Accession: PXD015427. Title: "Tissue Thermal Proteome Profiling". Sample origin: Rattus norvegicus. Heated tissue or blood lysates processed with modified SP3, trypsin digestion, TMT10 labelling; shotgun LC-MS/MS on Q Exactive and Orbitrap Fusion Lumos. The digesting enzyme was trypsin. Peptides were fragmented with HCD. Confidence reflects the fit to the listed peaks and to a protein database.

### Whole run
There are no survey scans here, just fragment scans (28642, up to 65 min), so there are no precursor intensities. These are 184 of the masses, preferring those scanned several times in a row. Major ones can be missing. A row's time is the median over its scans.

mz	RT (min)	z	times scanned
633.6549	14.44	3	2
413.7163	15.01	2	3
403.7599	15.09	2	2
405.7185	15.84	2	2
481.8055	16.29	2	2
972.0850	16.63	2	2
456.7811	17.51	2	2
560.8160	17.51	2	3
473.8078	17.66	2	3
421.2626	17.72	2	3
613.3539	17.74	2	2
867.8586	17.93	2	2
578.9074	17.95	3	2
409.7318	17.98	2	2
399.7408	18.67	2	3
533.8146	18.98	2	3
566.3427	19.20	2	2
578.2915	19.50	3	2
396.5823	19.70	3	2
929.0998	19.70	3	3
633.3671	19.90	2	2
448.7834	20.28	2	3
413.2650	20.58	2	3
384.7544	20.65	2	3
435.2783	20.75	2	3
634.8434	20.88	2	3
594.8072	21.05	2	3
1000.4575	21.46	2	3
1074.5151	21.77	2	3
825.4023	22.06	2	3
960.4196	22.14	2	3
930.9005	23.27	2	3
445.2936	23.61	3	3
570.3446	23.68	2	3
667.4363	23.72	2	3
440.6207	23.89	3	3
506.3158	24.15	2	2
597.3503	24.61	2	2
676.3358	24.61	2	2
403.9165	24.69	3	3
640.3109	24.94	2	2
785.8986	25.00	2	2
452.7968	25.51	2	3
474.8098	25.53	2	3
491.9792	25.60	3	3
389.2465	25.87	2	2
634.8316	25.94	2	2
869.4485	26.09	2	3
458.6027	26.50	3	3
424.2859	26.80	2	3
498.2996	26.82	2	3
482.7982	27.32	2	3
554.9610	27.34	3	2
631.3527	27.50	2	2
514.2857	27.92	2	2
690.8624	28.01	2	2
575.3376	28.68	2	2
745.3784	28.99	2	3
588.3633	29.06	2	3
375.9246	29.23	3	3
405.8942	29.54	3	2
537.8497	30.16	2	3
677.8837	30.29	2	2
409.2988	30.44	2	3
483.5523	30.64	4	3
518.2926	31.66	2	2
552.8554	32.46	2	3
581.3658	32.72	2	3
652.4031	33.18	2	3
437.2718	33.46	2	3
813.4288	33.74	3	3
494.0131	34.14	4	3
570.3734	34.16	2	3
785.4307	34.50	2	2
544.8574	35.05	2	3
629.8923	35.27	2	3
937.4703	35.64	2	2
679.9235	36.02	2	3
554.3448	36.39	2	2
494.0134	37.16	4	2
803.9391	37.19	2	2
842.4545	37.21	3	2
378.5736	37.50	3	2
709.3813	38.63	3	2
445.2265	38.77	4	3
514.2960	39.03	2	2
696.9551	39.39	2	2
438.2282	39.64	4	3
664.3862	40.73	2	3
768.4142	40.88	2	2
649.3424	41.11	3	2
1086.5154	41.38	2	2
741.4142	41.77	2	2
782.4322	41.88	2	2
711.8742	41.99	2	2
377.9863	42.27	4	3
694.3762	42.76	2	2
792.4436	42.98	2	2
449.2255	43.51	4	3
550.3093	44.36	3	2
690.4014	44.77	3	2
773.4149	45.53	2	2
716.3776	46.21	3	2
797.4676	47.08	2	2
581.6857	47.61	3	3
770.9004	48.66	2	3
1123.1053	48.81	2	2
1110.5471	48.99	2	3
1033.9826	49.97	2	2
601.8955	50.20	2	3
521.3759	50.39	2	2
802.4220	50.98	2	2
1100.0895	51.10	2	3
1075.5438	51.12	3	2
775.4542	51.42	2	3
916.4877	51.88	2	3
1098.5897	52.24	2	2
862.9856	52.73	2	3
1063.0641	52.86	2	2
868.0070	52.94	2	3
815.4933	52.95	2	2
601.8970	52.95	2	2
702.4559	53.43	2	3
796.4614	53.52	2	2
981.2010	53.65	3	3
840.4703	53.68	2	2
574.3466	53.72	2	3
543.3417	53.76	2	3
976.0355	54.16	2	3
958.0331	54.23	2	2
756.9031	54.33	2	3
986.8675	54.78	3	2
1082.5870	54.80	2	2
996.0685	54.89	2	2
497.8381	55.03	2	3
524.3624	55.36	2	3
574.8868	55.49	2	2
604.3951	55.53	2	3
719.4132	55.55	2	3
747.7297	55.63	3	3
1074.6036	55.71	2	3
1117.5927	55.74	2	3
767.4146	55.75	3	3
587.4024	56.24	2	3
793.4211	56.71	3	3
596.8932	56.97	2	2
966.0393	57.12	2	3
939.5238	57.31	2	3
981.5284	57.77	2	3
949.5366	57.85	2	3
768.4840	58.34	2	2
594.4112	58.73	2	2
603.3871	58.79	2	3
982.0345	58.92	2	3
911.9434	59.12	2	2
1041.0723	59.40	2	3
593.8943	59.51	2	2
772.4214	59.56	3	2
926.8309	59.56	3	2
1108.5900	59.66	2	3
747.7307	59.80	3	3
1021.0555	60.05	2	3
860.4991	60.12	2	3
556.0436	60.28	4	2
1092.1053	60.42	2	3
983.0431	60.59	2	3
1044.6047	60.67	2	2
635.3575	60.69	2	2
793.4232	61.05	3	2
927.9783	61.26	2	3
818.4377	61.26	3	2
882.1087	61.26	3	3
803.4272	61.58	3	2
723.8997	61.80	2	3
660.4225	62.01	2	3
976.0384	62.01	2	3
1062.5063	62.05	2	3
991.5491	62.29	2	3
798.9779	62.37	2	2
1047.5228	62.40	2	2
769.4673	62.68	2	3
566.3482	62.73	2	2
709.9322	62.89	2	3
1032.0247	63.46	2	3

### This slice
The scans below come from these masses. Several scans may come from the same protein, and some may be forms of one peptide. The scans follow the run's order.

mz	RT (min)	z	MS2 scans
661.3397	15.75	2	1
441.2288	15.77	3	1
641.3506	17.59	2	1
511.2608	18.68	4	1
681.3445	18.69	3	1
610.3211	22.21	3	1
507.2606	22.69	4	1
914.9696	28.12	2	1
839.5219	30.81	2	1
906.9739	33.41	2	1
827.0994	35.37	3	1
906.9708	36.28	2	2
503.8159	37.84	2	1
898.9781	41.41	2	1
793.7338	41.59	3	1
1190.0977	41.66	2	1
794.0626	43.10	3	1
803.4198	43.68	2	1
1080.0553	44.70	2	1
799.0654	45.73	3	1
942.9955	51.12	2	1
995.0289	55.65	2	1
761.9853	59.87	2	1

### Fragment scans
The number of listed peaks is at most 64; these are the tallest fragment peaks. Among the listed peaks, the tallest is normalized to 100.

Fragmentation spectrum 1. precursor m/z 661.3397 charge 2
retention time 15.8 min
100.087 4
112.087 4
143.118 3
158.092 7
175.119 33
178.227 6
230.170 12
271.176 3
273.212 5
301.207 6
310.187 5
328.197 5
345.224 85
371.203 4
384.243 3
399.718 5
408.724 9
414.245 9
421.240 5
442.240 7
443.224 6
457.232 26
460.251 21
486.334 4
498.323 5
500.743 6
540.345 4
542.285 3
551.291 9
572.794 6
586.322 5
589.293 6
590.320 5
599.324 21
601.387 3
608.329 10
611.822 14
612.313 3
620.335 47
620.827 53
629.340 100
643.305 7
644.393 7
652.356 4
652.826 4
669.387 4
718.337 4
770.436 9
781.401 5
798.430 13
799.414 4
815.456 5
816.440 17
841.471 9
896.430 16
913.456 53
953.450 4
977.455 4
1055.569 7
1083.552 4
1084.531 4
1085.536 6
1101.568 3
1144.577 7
Suggested sequence: [TMT6plex]-AM[Oxidation]REEN[Deamidated]GLR [high, 99%]
Peak annotations: 175.119 is y1 | 345.224 is y3 | 460.251 is y4 | 589.293 is y5 | 718.337 is y6 | 301.207 is b1 | 977.455 is b6 | 158.092 is y1-NH3 | 271.176 is y2-NH3 | 328.197 is y3-NH3 | 442.240 is y4-H2O | 443.224 is y4-NH3 | 384.243 is b2-CH4SO | 540.345 is b3-CH4SO | 669.387 is b4-CH4SO | 798.430 is b5-CH4SO | 913.456 is b6-CH4SO | 273.212 is a1 | 629.340 is precursor-CH4SO++ | 652.826 is precursor-NH3++ | 112.087 is immonium R-NH3 | 230.170 is cleaved tag

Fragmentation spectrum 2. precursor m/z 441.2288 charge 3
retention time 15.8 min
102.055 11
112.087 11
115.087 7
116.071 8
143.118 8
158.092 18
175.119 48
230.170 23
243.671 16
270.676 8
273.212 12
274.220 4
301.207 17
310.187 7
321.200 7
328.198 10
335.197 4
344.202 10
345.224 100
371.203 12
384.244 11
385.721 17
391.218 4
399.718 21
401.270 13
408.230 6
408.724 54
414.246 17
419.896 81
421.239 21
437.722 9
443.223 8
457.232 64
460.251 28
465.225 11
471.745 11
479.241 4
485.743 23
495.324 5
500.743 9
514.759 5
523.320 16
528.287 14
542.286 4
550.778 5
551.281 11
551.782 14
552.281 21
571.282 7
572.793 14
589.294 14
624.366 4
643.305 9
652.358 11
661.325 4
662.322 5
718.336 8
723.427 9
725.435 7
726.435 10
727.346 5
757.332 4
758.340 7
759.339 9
Same neutral mass as scan 1, in a different charge state and at about the same time. Shared peaks include scan 1's b1, y1, y3, y4, y5 and y6.
Suggested sequence: [TMT6plex]-AM[Oxidation]REEN[Deamidated]GLR [high, 99%]
Peak annotations: 175.119 is y1 | 345.224 is y3 | 460.251 is y4 | 589.294 is y5 | 718.336 is y6 | 437.722 is y7++ | 301.207 is b1 | 158.092 is y1-NH3 | 328.198 is y3-NH3 | 443.223 is y4-NH3 | 571.282 is y5-H2O | 384.244 is b2-CH4SO | 273.212 is a1 | 419.896 is precursor-CH4SO+++ | 102.055 is immonium E | 112.087 is immonium R-NH3 | 230.170 is cleaved tag

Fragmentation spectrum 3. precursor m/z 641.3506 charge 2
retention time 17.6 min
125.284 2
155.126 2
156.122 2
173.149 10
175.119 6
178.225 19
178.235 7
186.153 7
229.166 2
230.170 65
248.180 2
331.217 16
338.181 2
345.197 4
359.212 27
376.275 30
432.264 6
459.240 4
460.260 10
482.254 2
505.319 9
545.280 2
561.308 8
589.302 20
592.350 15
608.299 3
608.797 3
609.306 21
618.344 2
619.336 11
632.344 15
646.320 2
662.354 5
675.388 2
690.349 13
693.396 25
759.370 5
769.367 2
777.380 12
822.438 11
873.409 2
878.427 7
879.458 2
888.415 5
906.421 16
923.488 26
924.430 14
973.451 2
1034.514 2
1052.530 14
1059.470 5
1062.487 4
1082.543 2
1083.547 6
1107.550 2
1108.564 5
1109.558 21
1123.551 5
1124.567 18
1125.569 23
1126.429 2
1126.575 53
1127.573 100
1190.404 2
Suggested sequence: [TMT6plex]-ETETSEK[TMT6plex] [high, 99%]
Peak annotations: 376.275 is y1 | 505.319 is y2 | 592.350 is y3 | 693.396 is y4 | 822.438 is y5 | 923.488 is y6 | 359.212 is b1 | 460.260 is b2 | 589.302 is b3 | 690.349 is b4 | 777.380 is b5 | 906.421 is b6 | 675.388 is y4-H2O | 759.370 is b5-H2O | 888.415 is b6-H2O | 331.217 is a1 | 432.264 is a2 | 561.308 is a3 | 662.354 is a4 | 878.427 is a6 | 632.344 is precursor-H2O++ | 230.170 is cleaved tag

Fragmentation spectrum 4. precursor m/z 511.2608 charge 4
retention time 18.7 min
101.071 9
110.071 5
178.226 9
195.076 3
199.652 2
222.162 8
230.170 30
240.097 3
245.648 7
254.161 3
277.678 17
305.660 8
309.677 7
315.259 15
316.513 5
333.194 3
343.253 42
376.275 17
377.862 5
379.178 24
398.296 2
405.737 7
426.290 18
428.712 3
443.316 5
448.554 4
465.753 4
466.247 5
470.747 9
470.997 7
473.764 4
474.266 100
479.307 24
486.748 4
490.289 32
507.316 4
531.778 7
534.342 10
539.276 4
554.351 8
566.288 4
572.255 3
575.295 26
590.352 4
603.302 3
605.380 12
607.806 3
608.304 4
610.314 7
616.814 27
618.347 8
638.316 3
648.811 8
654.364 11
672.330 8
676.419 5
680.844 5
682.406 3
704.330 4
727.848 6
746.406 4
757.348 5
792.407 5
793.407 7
Suggested sequence: [TMT6plex]-IM[Oxidation]QQM[Oxidation]SDHRYDK[TMT6plex] [high, 99%]
Peak annotations: 376.275 is y1 | 654.364 is y3 | 405.737 is y4++ | 474.266 is y5++ | 316.513 is y5+++ | 531.778 is y6++ | 575.295 is y7++ | 648.811 is y8++ | 343.253 is b1 | 490.289 is b2 | 618.347 is b3 | 746.406 is b4 | 465.753 is y5-NH3++ | 566.288 is y7-H2O++ | 616.814 is y8-CH4SO++ | 704.330 is y9-NH3++ | 426.290 is b2-CH4SO | 554.351 is b3-CH4SO | 682.406 is b4-CH4SO | 315.259 is a1 | 590.352 is a3 | 572.255 is int DHRY | 101.071 is immonium Q | 110.071 is immonium H | 230.170 is cleaved tag

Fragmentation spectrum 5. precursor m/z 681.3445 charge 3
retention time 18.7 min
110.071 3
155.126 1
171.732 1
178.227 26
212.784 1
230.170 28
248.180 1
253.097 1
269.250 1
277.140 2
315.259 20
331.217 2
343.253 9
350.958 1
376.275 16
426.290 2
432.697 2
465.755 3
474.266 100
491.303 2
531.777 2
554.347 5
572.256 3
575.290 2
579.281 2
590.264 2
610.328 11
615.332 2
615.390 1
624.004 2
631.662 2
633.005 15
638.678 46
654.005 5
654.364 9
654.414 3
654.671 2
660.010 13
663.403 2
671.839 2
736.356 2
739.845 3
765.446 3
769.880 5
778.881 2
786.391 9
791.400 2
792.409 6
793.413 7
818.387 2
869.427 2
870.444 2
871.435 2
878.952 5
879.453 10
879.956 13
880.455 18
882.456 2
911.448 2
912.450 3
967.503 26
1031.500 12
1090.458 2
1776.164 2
Same neutral mass as scan 4, at another charge and at about the same time. The peaks in common include that scan's b1, y1, y3, y5++, y6++ and y7++.
Suggested sequence: [TMT6plex]-IM[Oxidation]QQM[Oxidation]SDHRYDK[TMT6plex] [high, 99%]
Peak annotations: 376.275 is y1 | 491.303 is y2 | 654.364 is y3 | 474.266 is y5++ | 531.777 is y6++ | 575.290 is y7++ | 343.253 is b1 | 465.755 is y5-NH3++ | 426.290 is b2-CH4SO | 554.347 is b3-CH4SO | 1031.500 is b7-CH4SO | 315.259 is a1 | 660.010 is precursor-CH4SO+++ | 572.256 is int DHRY | 110.071 is immonium H | 230.170 is cleaved tag

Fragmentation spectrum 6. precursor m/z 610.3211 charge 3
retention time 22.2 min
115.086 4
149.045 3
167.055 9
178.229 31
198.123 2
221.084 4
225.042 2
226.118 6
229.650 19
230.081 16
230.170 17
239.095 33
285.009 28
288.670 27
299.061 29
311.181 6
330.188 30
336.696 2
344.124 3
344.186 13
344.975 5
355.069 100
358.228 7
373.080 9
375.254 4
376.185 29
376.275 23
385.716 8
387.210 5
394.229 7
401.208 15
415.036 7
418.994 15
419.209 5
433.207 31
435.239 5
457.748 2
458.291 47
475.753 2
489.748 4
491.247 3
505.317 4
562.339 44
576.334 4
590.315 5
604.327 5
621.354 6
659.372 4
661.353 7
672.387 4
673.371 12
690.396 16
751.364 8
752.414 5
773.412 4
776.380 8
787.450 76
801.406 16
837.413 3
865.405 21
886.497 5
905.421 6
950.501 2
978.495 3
Suggested sequence: [TMT6plex]-QM[Oxidation]YM[Oxidation]NLPQGEK[TMT6plex] [fairly high, 90%]
Peak annotations: 376.275 is y1 | 505.317 is y2 | 562.339 is y3 | 690.396 is y4 | 787.450 is y5 | 394.229 is y5++ | 358.228 is b1 | 672.387 is y4-H2O | 673.371 is y4-NH3 | 336.696 is y4-H2O++ | 385.716 is y5-NH3++ | 604.327 is b3-CH4SO | 751.364 is b4-CH4SO | 865.405 is b5-CH4SO | 978.495 is b6-CH4SO | 230.170 is cleaved tag

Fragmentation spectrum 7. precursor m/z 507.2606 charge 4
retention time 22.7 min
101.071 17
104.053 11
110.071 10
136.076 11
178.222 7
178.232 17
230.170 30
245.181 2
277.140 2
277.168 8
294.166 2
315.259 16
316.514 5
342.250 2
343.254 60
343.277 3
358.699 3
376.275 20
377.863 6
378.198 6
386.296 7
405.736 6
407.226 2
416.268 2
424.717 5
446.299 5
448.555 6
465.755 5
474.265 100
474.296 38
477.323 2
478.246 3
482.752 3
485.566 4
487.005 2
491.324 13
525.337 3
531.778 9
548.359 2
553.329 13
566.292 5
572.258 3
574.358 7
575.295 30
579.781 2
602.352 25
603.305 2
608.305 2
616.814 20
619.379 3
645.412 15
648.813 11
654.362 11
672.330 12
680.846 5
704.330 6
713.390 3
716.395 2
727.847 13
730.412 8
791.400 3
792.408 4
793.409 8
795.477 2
Against scan 5, this peptide measures about 16.00 Da lighter. Recurring here: scan 5's b1, y1, y3, y5++, y6++ and y7++.
Suggested sequence: [TMT6plex]-IMQQM[Oxidation]SDHRYDK[TMT6plex] [high, 99%]
Peak annotations: 376.275 is y1 | 654.362 is y3 | 405.736 is y4++ | 474.265 is y5++ | 316.514 is y5+++ | 531.778 is y6++ | 575.295 is y7++ | 648.813 is y8++ | 343.254 is b1 | 474.296 is b2 | 602.352 is b3 | 730.412 is b4 | 465.755 is y5-NH3++ | 566.292 is y7-H2O++ | 616.814 is y8-CH4SO++ | 704.330 is y9-NH3++ | 713.390 is b4-NH3 | 315.259 is a1 | 446.299 is a2 | 574.358 is a3 | 294.166 is int HR | 572.258 is int DHRY | 101.071 is immonium Q | 104.053 is immonium M | 110.071 is immonium H | 136.076 is immonium Y | 230.170 is cleaved tag

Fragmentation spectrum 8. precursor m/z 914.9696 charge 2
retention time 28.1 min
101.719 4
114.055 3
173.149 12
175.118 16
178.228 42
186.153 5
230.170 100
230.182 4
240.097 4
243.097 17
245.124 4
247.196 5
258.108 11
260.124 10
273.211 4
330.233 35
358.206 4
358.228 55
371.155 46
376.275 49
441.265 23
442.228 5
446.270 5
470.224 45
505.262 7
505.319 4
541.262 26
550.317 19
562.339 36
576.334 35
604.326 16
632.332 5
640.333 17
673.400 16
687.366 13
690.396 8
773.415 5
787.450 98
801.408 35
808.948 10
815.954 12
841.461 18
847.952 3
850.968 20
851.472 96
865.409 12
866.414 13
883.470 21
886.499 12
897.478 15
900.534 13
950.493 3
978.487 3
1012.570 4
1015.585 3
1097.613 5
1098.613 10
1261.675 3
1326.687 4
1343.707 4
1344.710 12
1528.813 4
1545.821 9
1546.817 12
The same neutral mass as scan 6, at another charge, but 6 min later. The peaks in common include scan 6's b1, y1, y2, y3, y4 and y5.
Suggested sequence: [TMT6plex]-QM[Oxidation]YM[Oxidation]NLPQGEK[TMT6plex] [high, 99%]
Peak annotations: 376.275 is y1 | 505.319 is y2 | 562.339 is y3 | 690.396 is y4 | 787.450 is y5 | 900.534 is y6 | 358.228 is b1 | 505.262 is b2 | 1097.613 is y8-CH4SO | 441.265 is b2-CH4SO | 604.326 is b3-CH4SO | 865.409 is b5-CH4SO | 978.487 is b6-CH4SO | 330.233 is a1 | 640.333 is a3 | 230.170 is cleaved tag | 866.414 is b5-CH4SO isotope

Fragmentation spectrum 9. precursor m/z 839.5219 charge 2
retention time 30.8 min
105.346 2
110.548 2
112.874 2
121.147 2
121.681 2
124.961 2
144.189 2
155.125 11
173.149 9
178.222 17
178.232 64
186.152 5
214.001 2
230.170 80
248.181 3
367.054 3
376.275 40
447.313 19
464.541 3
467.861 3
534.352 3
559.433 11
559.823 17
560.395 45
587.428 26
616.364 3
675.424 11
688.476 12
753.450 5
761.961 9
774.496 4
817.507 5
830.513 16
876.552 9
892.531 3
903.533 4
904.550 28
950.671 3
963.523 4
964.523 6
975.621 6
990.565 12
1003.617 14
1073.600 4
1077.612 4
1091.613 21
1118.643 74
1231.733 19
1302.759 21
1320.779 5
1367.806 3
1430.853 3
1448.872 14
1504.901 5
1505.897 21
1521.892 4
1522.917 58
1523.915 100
Suggested sequence: [TMT6plex]-K[TMT6plex]TSEVDLAK[TMT6plex] [high, 99%]
Peak annotations: 376.275 is y1 | 447.313 is y2 | 560.395 is y3 | 675.424 is y4 | 774.496 is y5 | 903.533 is y6 | 990.565 is y7 | 1091.613 is y8 | 587.428 is b1 | 688.476 is b2 | 904.550 is b4 | 1003.617 is b5 | 1118.643 is b6 | 559.823 is b6++ | 1231.733 is b7 | 616.364 is b7++ | 1302.759 is b8 | 1073.600 is y8-H2O | 559.433 is a1 | 876.552 is a4 | 975.621 is a5 | 830.513 is precursor-H2O++ | 230.170 is cleaved tag

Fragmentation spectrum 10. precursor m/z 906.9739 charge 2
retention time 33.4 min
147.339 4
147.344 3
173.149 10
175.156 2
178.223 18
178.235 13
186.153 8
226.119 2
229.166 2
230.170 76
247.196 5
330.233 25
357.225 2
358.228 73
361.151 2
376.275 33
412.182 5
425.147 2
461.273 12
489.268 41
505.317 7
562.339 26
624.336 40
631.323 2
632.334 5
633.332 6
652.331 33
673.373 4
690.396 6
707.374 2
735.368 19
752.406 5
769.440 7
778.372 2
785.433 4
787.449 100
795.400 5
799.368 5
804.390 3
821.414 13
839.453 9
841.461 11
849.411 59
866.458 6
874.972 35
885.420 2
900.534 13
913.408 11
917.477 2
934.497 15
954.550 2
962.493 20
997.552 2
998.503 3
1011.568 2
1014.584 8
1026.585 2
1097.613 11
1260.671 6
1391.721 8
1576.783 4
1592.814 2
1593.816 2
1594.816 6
Relative to scan 8, the neutral mass is about 15.99 Da lighter. Recurring here: scan 8's b1, y1, y2, y3, y4, y5 and y6. Shifted by that mass: scan 8's b2 to 489.268.
Suggested sequence: [TMT6plex]-QMYM[Oxidation]NLPQGEK[TMT6plex] [high, 99%]
Peak annotations: 376.275 is y1 | 505.317 is y2 | 562.339 is y3 | 690.396 is y4 | 787.449 is y5 | 900.534 is y6 | 1014.584 is y7 | 358.228 is b1 | 489.268 is b2 | 652.331 is b3 | 799.368 is b4 | 913.408 is b5 | 673.373 is y4-NH3 | 769.440 is y5-H2O | 997.552 is y7-NH3 | 1097.613 is y8-CH4SO | 1260.671 is y9-CH4SO | 1391.721 is y10-CH4SO | 735.368 is b4-CH4SO | 849.411 is b5-CH4SO | 962.493 is b6-CH4SO | 330.233 is a1 | 461.273 is a2 | 624.336 is a3 | 885.420 is a5 | 874.972 is precursor-CH4SO++ | 226.119 is int PQ | 412.182 is int PQGE | 425.147 is int YM[Oxidation]N | 230.170 is cleaved tag

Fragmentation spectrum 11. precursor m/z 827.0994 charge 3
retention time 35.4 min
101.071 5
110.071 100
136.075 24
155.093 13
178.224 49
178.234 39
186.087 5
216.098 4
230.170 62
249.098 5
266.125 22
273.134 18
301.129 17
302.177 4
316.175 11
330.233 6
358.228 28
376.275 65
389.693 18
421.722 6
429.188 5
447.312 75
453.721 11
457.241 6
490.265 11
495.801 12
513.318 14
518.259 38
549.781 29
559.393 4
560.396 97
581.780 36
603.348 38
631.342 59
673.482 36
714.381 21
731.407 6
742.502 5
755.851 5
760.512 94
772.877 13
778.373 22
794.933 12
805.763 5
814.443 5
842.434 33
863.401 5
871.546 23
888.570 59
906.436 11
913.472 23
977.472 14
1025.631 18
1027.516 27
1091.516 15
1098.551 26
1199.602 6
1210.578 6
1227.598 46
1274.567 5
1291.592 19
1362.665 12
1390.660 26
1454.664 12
Suggested sequence: [TMT6plex]-QC[Carbamidomethyl]IM[Oxidation]QANAEYHQSILAK[TMT6plex] [high, 99%]
Peak annotations: 376.275 is y1 | 447.312 is y2 | 560.396 is y3 | 673.482 is y4 | 760.512 is y5 | 888.570 is y6 | 1025.631 is y7 | 513.318 is y7++ | 358.228 is b1 | 518.259 is b2 | 631.342 is b3 | 778.373 is b4 | 906.436 is b5 | 977.472 is b6 | 1091.516 is b7 | 1291.592 is b9 | 1454.664 is b10 | 742.502 is y5-H2O | 871.546 is y6-NH3 | 714.381 is b4-CH4SO | 842.434 is b5-CH4SO | 913.472 is b6-CH4SO | 1027.516 is b7-CH4SO | 1098.551 is b8-CH4SO | 1227.598 is b9-CH4SO | 1274.567 is b9-NH3 | 1390.660 is b10-CH4SO | 330.233 is a1 | 490.265 is a2 | 603.348 is a3 | 805.763 is precursor-CH4SO+++ | 186.087 is int AN | 216.098 is int QS | 266.125 is int HQ | 273.134 is int YH-CO | 301.129 is int YH | 429.188 is int YHQ | 101.071 is immonium Q | 110.071 is immonium H | 136.075 is immonium Y | 230.170 is cleaved tag

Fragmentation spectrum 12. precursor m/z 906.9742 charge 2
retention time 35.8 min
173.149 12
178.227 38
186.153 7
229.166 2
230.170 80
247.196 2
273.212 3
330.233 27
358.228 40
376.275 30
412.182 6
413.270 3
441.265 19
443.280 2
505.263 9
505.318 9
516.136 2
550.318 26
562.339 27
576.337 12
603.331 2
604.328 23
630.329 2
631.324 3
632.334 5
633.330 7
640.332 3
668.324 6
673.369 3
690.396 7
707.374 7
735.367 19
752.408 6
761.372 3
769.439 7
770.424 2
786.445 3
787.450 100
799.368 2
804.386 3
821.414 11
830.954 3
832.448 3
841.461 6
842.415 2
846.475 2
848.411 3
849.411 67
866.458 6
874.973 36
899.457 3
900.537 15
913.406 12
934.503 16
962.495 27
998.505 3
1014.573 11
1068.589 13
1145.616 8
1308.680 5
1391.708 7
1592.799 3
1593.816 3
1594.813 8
The same precursor as scan 10, but 2 min later. A modification may sit on another residue here, which would move the fragments between the two sites. Recurring here: that scan's b5, y1, y2, y3, y4, y5, y6 and y7.
Suggested sequence: [TMT6plex]-QM[Oxidation]YMNLPQGEK[TMT6plex] [high, 99%]
Peak annotations: 376.275 is y1 | 505.318 is y2 | 562.339 is y3 | 690.396 is y4 | 787.450 is y5 | 900.537 is y6 | 1014.573 is y7 | 1145.616 is y8 | 1308.680 is y9 | 358.228 is b1 | 505.263 is b2 | 668.324 is b3 | 799.368 is b4 | 913.406 is b5 | 673.369 is y4-NH3 | 769.439 is y5-H2O | 770.424 is y5-NH3 | 1391.708 is y10-CH4SO | 441.265 is b2-CH4SO | 604.328 is b3-CH4SO | 735.367 is b4-CH4SO | 849.411 is b5-CH4SO | 962.495 is b6-CH4SO | 330.233 is a1 | 640.332 is a3 | 874.973 is precursor-CH4SO++ | 412.182 is int PQGE | 230.170 is cleaved tag

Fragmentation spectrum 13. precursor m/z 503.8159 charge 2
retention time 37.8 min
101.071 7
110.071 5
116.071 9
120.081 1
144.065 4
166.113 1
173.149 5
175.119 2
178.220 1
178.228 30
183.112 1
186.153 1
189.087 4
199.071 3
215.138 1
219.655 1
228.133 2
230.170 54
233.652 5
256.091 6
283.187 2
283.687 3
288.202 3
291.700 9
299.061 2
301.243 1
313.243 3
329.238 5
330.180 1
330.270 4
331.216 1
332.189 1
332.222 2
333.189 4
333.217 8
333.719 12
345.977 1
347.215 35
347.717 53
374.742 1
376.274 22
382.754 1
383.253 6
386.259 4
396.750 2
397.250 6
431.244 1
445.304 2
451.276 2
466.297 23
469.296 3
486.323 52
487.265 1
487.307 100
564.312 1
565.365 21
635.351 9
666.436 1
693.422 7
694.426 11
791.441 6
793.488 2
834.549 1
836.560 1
Suggested sequence: [TMT6plex]-VHVQVVP [medium, 65%]
Peak annotations: 116.071 is y1 | 215.138 is y2 | 329.238 is b1 | 466.297 is b2 | 565.365 is b3 | 693.422 is b4 | 347.215 is b4++ | 396.750 is b5++ | 301.243 is a1 | 101.071 is immonium Q | 110.071 is immonium H | 230.170 is cleaved tag

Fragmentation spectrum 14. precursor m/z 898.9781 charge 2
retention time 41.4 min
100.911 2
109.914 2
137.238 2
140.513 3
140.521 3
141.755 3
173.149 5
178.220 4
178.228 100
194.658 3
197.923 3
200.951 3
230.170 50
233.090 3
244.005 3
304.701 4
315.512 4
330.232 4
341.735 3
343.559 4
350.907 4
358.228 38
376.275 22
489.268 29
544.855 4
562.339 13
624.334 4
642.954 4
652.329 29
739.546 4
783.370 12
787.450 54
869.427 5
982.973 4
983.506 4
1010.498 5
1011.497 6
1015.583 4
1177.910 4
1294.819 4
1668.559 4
Against scan 10, this peptide measures about 15.99 Da lighter. Recurring here: scan 10's b1, b2, b3, y1, y3 and y5. Moved by the same mass: that scan's b4 to 783.370.
Suggested sequence: [TMT6plex]-QMYMNLPQGEK[TMT6plex] [high, 99%]
Peak annotations: 376.275 is y1 | 562.339 is y3 | 787.450 is y5 | 358.228 is b1 | 489.268 is b2 | 652.329 is b3 | 783.370 is b4 | 1010.498 is b6 | 330.232 is a1 | 624.334 is a3 | 230.170 is cleaved tag | 1011.497 is b6 isotope

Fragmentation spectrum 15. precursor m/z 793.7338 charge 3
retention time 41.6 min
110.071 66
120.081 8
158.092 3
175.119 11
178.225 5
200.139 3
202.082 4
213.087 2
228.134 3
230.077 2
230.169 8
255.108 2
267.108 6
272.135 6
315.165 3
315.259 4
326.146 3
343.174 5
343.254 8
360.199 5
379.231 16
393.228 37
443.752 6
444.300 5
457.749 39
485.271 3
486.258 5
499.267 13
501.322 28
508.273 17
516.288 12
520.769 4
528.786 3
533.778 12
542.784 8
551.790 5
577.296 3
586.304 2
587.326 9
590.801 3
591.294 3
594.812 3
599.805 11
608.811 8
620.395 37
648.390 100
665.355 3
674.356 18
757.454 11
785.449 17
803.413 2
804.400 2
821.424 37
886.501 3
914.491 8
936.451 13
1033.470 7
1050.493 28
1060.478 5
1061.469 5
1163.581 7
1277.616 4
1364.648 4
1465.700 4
Suggested sequence: [TMT6plex]-LTGFHETSNINDFSAGVANR [high, 99%]
Peak annotations: 175.119 is y1 | 360.199 is y3 | 516.288 is y5 | 587.326 is y6 | 674.356 is y7 | 821.424 is y8 | 936.451 is y9 | 1050.493 is y10 | 1163.581 is y11 | 1277.616 is y12 | 1364.648 is y13 | 1465.700 is y14 | 343.254 is b1 | 444.300 is b2 | 501.322 is b3 | 648.390 is b4 | 785.449 is b5 | 393.228 is b5++ | 914.491 is b6 | 457.749 is b6++ | 508.273 is b7++ | 551.790 is b8++ | 608.811 is b9++ | 665.355 is b10++ | 158.092 is y1-NH3 | 272.135 is y2-NH3 | 343.174 is y3-NH3 | 803.413 is y8-H2O | 804.400 is y8-NH3 | 1033.470 is y10-NH3 | 542.784 is b8-H2O++ | 599.805 is b9-H2O++ | 315.259 is a1 | 620.395 is a4 | 757.454 is a5 | 886.501 is a6 | 200.139 is int NI-CO | 202.082 is int SN | 228.134 is int NI | 230.077 is int ND | 267.108 is int HE | 315.165 is int SNI | 110.071 is immonium H | 120.081 is immonium F | 230.169 is cleaved tag

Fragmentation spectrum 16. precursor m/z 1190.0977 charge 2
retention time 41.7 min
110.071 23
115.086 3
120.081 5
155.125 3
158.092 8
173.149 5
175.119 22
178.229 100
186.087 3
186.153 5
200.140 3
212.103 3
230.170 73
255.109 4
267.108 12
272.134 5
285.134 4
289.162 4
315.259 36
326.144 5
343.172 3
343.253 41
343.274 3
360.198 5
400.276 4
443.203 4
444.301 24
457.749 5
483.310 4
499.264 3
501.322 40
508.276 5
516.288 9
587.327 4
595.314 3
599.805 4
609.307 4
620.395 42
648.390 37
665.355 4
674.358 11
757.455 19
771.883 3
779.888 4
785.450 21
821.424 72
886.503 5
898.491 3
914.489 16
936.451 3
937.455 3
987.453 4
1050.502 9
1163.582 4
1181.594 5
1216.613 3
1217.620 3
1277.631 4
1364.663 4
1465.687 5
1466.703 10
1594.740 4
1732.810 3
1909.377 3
The same neutral mass as scan 15, at another charge and at about the same time. Shared peaks include scan 15's y7, y8, y9, y10, y11, y12, y13 and y14.
Suggested sequence: [TMT6plex]-LTGFHETSNINDFSAGVANR [high, 99%]
Peak annotations: 175.119 is y1 | 289.162 is y2 | 360.198 is y3 | 516.288 is y5 | 587.327 is y6 | 674.358 is y7 | 821.424 is y8 | 936.451 is y9 | 1050.502 is y10 | 1163.582 is y11 | 1277.631 is y12 | 1364.663 is y13 | 1465.687 is y14 | 1594.740 is y15 | 343.253 is b1 | 444.301 is b2 | 501.322 is b3 | 648.390 is b4 | 785.450 is b5 | 914.489 is b6 | 1216.613 is b9 | 665.355 is b10++ | 779.888 is b12++ | 158.092 is y1-NH3 | 272.134 is y2-NH3 | 343.172 is y3-NH3 | 499.264 is y5-NH3 | 483.310 is b3-H2O | 315.259 is a1 | 620.395 is a4 | 757.455 is a5 | 886.503 is a6 | 1181.594 is precursor-NH3++ | 186.087 is int AN | 267.108 is int HE | 285.134 is int FH | 443.203 is int TGFH | 110.071 is immonium H | 120.081 is immonium F | 230.170 is cleaved tag | 937.455 is y9 isotope | 1217.620 is b9 isotope

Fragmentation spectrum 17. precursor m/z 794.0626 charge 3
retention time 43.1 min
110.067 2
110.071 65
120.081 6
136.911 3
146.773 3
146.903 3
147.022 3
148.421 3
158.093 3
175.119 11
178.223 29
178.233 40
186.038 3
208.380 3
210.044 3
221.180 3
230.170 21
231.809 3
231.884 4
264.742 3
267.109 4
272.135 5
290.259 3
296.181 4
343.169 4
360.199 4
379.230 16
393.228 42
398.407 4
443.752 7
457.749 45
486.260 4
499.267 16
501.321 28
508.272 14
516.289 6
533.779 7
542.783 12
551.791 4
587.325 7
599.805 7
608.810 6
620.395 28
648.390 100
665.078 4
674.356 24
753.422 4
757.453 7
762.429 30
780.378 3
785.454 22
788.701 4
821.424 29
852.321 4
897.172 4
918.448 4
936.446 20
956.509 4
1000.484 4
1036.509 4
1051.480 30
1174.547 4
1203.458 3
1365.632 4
Compared with scan 16, this peptide measures about 0.99 Da heavier. Recurring here: scan 16's b5, y1, y3, y5, y6, y7, y8 and y9. Moved by the same mass, divided by the ion's charge: that scan's b12++ to 780.378, y10 to 1051.480, y13 to 1365.632.
Suggested sequence: [TMT6plex]-LTGFHETSNIN[Deamidated]DFSAGVANR [high, 99%]
Peak annotations: 175.119 is y1 | 360.199 is y3 | 516.289 is y5 | 587.325 is y6 | 674.356 is y7 | 821.424 is y8 | 936.446 is y9 | 1051.480 is y10 | 1365.632 is y13 | 501.321 is b3 | 648.390 is b4 | 785.454 is b5 | 393.228 is b5++ | 457.749 is b6++ | 508.272 is b7++ | 551.791 is b8++ | 608.810 is b9++ | 780.378 is b12++ | 158.093 is y1-NH3 | 272.135 is y2-NH3 | 343.169 is y3-NH3 | 918.448 is y9-H2O | 542.783 is b8-H2O++ | 599.805 is b9-H2O++ | 620.395 is a4 | 757.453 is a5 | 267.109 is int HE | 110.071 is immonium H | 120.081 is immonium F | 230.170 is cleaved tag

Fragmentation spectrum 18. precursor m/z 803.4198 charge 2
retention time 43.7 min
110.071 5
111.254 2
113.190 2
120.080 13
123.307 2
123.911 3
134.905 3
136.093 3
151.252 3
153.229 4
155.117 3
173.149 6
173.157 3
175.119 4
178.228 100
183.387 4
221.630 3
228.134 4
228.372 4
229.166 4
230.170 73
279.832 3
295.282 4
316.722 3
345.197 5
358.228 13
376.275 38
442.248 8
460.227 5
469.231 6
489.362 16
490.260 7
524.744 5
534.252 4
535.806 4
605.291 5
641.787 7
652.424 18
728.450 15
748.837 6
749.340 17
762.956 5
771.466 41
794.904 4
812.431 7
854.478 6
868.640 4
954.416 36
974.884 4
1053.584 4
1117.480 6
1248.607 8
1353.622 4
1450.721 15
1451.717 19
Suggested sequence: [TMT6plex]-QC[Carbamidomethyl]SFSDYLK[TMT6plex] [high, 99%]
Peak annotations: 376.275 is y1 | 489.362 is y2 | 652.424 is y3 | 854.478 is y5 | 1248.607 is y8 | 358.228 is b1 | 605.291 is b3 | 954.416 is b6 | 1117.480 is b7 | 490.260 is a2 | 794.904 is precursor-NH3++ | 120.080 is immonium F | 230.170 is cleaved tag

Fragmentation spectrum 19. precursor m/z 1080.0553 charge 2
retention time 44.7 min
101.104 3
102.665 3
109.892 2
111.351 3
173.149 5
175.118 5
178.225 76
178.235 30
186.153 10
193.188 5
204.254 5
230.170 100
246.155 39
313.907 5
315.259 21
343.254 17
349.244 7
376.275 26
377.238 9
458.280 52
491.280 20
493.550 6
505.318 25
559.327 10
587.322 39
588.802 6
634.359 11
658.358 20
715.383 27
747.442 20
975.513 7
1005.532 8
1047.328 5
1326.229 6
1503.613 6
Suggested sequence: [TMT6plex]-IDEAGPLNDEELEEK[TMT6plex] [high, 99%]
Peak annotations: 376.275 is y1 | 505.318 is y2 | 634.359 is y3 | 747.442 is y4 | 1005.532 is y6 | 343.254 is b1 | 458.280 is b2 | 587.322 is b3 | 658.358 is b4 | 715.383 is b5 | 315.259 is a1 | 559.327 is a3 | 230.170 is cleaved tag

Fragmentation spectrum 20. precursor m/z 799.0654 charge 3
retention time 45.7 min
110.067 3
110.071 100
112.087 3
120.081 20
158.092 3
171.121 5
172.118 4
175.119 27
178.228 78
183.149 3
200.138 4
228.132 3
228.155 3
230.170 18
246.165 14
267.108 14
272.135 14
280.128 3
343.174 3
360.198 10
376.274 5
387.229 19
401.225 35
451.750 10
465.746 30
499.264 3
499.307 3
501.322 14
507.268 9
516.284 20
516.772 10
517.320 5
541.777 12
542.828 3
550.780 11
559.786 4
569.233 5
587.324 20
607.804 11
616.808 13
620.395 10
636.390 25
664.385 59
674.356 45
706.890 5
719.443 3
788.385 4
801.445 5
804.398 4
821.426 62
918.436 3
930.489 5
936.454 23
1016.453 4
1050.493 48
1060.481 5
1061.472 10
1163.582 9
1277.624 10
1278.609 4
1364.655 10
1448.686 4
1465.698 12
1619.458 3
Suggested sequence: unidentified

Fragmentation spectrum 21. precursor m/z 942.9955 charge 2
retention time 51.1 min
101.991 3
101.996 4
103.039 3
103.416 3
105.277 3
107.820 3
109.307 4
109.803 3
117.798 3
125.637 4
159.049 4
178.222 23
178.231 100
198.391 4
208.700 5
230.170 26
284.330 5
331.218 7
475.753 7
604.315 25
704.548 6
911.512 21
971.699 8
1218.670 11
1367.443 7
Suggested sequence: no confident match

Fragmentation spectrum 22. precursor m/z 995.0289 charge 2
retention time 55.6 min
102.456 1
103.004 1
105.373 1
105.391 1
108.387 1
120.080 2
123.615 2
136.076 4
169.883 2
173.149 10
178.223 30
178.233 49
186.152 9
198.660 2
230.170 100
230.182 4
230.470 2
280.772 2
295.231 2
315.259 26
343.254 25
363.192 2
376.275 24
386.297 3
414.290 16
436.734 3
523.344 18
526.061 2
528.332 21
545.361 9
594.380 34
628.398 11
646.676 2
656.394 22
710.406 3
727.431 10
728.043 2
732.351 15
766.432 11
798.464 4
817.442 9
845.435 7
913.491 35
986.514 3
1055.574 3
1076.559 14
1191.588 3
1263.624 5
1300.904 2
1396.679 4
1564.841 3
Suggested sequence: [TMT6plex]-LANQAADYFGDAFK[TMT6plex] [high, 99%]
Peak annotations: 376.275 is y1 | 523.344 is y2 | 594.380 is y3 | 766.432 is y5 | 1191.588 is y8 | 343.254 is b1 | 414.290 is b2 | 528.332 is b3 | 656.394 is b4 | 727.431 is b5 | 798.464 is b6 | 913.491 is b7 | 1076.559 is b8 | 710.406 is b5-NH3 | 1263.624 is b10-NH3 | 315.259 is a1 | 386.297 is a2 | 628.398 is a4 | 986.514 is precursor-NH3++ | 120.080 is immonium F | 136.076 is immonium Y | 230.170 is cleaved tag

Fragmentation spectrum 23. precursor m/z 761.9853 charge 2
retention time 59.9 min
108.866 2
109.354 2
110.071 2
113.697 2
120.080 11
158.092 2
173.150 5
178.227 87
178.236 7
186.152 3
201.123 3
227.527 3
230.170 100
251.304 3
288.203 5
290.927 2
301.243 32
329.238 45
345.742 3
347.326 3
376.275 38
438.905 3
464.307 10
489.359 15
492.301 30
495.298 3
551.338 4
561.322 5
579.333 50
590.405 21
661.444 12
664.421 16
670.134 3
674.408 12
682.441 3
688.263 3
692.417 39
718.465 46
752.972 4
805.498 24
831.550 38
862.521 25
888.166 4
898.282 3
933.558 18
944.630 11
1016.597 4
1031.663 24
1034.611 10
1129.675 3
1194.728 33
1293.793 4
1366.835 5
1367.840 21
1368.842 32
Suggested sequence: [TMT6plex]-VYSILGATLK[TMT6plex] [high, 99%]
Peak annotations: 376.275 is y1 | 489.359 is y2 | 590.405 is y3 | 661.444 is y4 | 718.465 is y5 | 831.550 is y6 | 944.630 is y7 | 1031.663 is y8 | 1194.728 is y9 | 329.238 is b1 | 492.301 is b2 | 579.333 is b3 | 692.417 is b4 | 805.498 is b5 | 862.521 is b6 | 933.558 is b7 | 1034.611 is b8 | 561.322 is b3-H2O | 674.408 is b4-H2O | 1016.597 is b8-H2O | 1129.675 is b9-H2O | 301.243 is a1 | 464.307 is a2 | 551.338 is a3 | 664.421 is a4 | 752.972 is precursor-H2O++ | 201.123 is int SI | 230.170 is cleaved tag

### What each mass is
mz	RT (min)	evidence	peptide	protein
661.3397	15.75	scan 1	[TMT6plex]-AM[Oxidation]REEN[Deamidated]GLR	Glul
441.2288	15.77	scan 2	[TMT6plex]-AM[Oxidation]REEN[Deamidated]GLR	Glul
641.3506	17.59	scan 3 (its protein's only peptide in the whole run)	[TMT6plex]-ETETSEK[TMT6plex]	Cdk12 (rests on one peptide)
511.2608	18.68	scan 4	[TMT6plex]-IM[Oxidation]QQM[Oxidation]SDHRYDK[TMT6plex]	Ddah1
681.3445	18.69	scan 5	[TMT6plex]-IM[Oxidation]QQM[Oxidation]SDHRYDK[TMT6plex]	Ddah1
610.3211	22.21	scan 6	[TMT6plex]-QM[Oxidation]YM[Oxidation]NLPQGEK[TMT6plex]	Glul
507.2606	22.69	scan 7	[TMT6plex]-IMQQM[Oxidation]SDHRYDK[TMT6plex]	Ddah1
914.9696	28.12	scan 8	[TMT6plex]-QM[Oxidation]YM[Oxidation]NLPQGEK[TMT6plex]	Glul
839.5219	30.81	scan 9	[TMT6plex]-K[TMT6plex]TSEVDLAK[TMT6plex]	Pdcd6ip
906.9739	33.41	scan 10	[TMT6plex]-QMYM[Oxidation]NLPQGEK[TMT6plex]	Glul
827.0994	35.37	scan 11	[TMT6plex]-QC[Carbamidomethyl]IM[Oxidation]QANAEYHQSILAK[TMT6plex]	Pdcd6ip
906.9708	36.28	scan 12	[TMT6plex]-QM[Oxidation]YMNLPQGEK[TMT6plex]	Glul
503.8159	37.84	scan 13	[TMT6plex]-VHVQVVP (uncertain)	Suox, if the peptide is right
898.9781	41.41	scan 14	[TMT6plex]-QMYMNLPQGEK[TMT6plex]	Glul
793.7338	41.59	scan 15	[TMT6plex]-LTGFHETSNINDFSAGVANR	Glul
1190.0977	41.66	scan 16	[TMT6plex]-LTGFHETSNINDFSAGVANR	Glul
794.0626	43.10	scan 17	[TMT6plex]-LTGFHETSNIN[Deamidated]DFSAGVANR	Glul
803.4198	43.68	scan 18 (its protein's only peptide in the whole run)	[TMT6plex]-QC[Carbamidomethyl]SFSDYLK[TMT6plex]	Chml (rests on one peptide)
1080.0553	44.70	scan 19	[TMT6plex]-IDEAGPLNDEELEEK[TMT6plex]	Smarca5
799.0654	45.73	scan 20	unassigned	-
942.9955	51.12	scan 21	unassigned	-
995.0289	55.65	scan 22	[TMT6plex]-LANQAADYFGDAFK[TMT6plex]	Pdcd6ip
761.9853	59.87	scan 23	[TMT6plex]-VYSILGATLK[TMT6plex]	Wdr1

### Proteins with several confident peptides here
- Scans 1, 2, 6, 8, 10, 12, 14, 15, 16 and 17: 3 peptides of Glutamine synthetase (Glul, P09606). These scans cover residues 15-25, 260-268 and 300-319 of its 373 residues.
- Scans 9, 11 and 22: 3 peptides of Programmed cell death 6-interacting protein (Pdcd6ip, Q9QZA2). These scans cover residues 11-19, 216-229 and 254-270 of its 873 residues.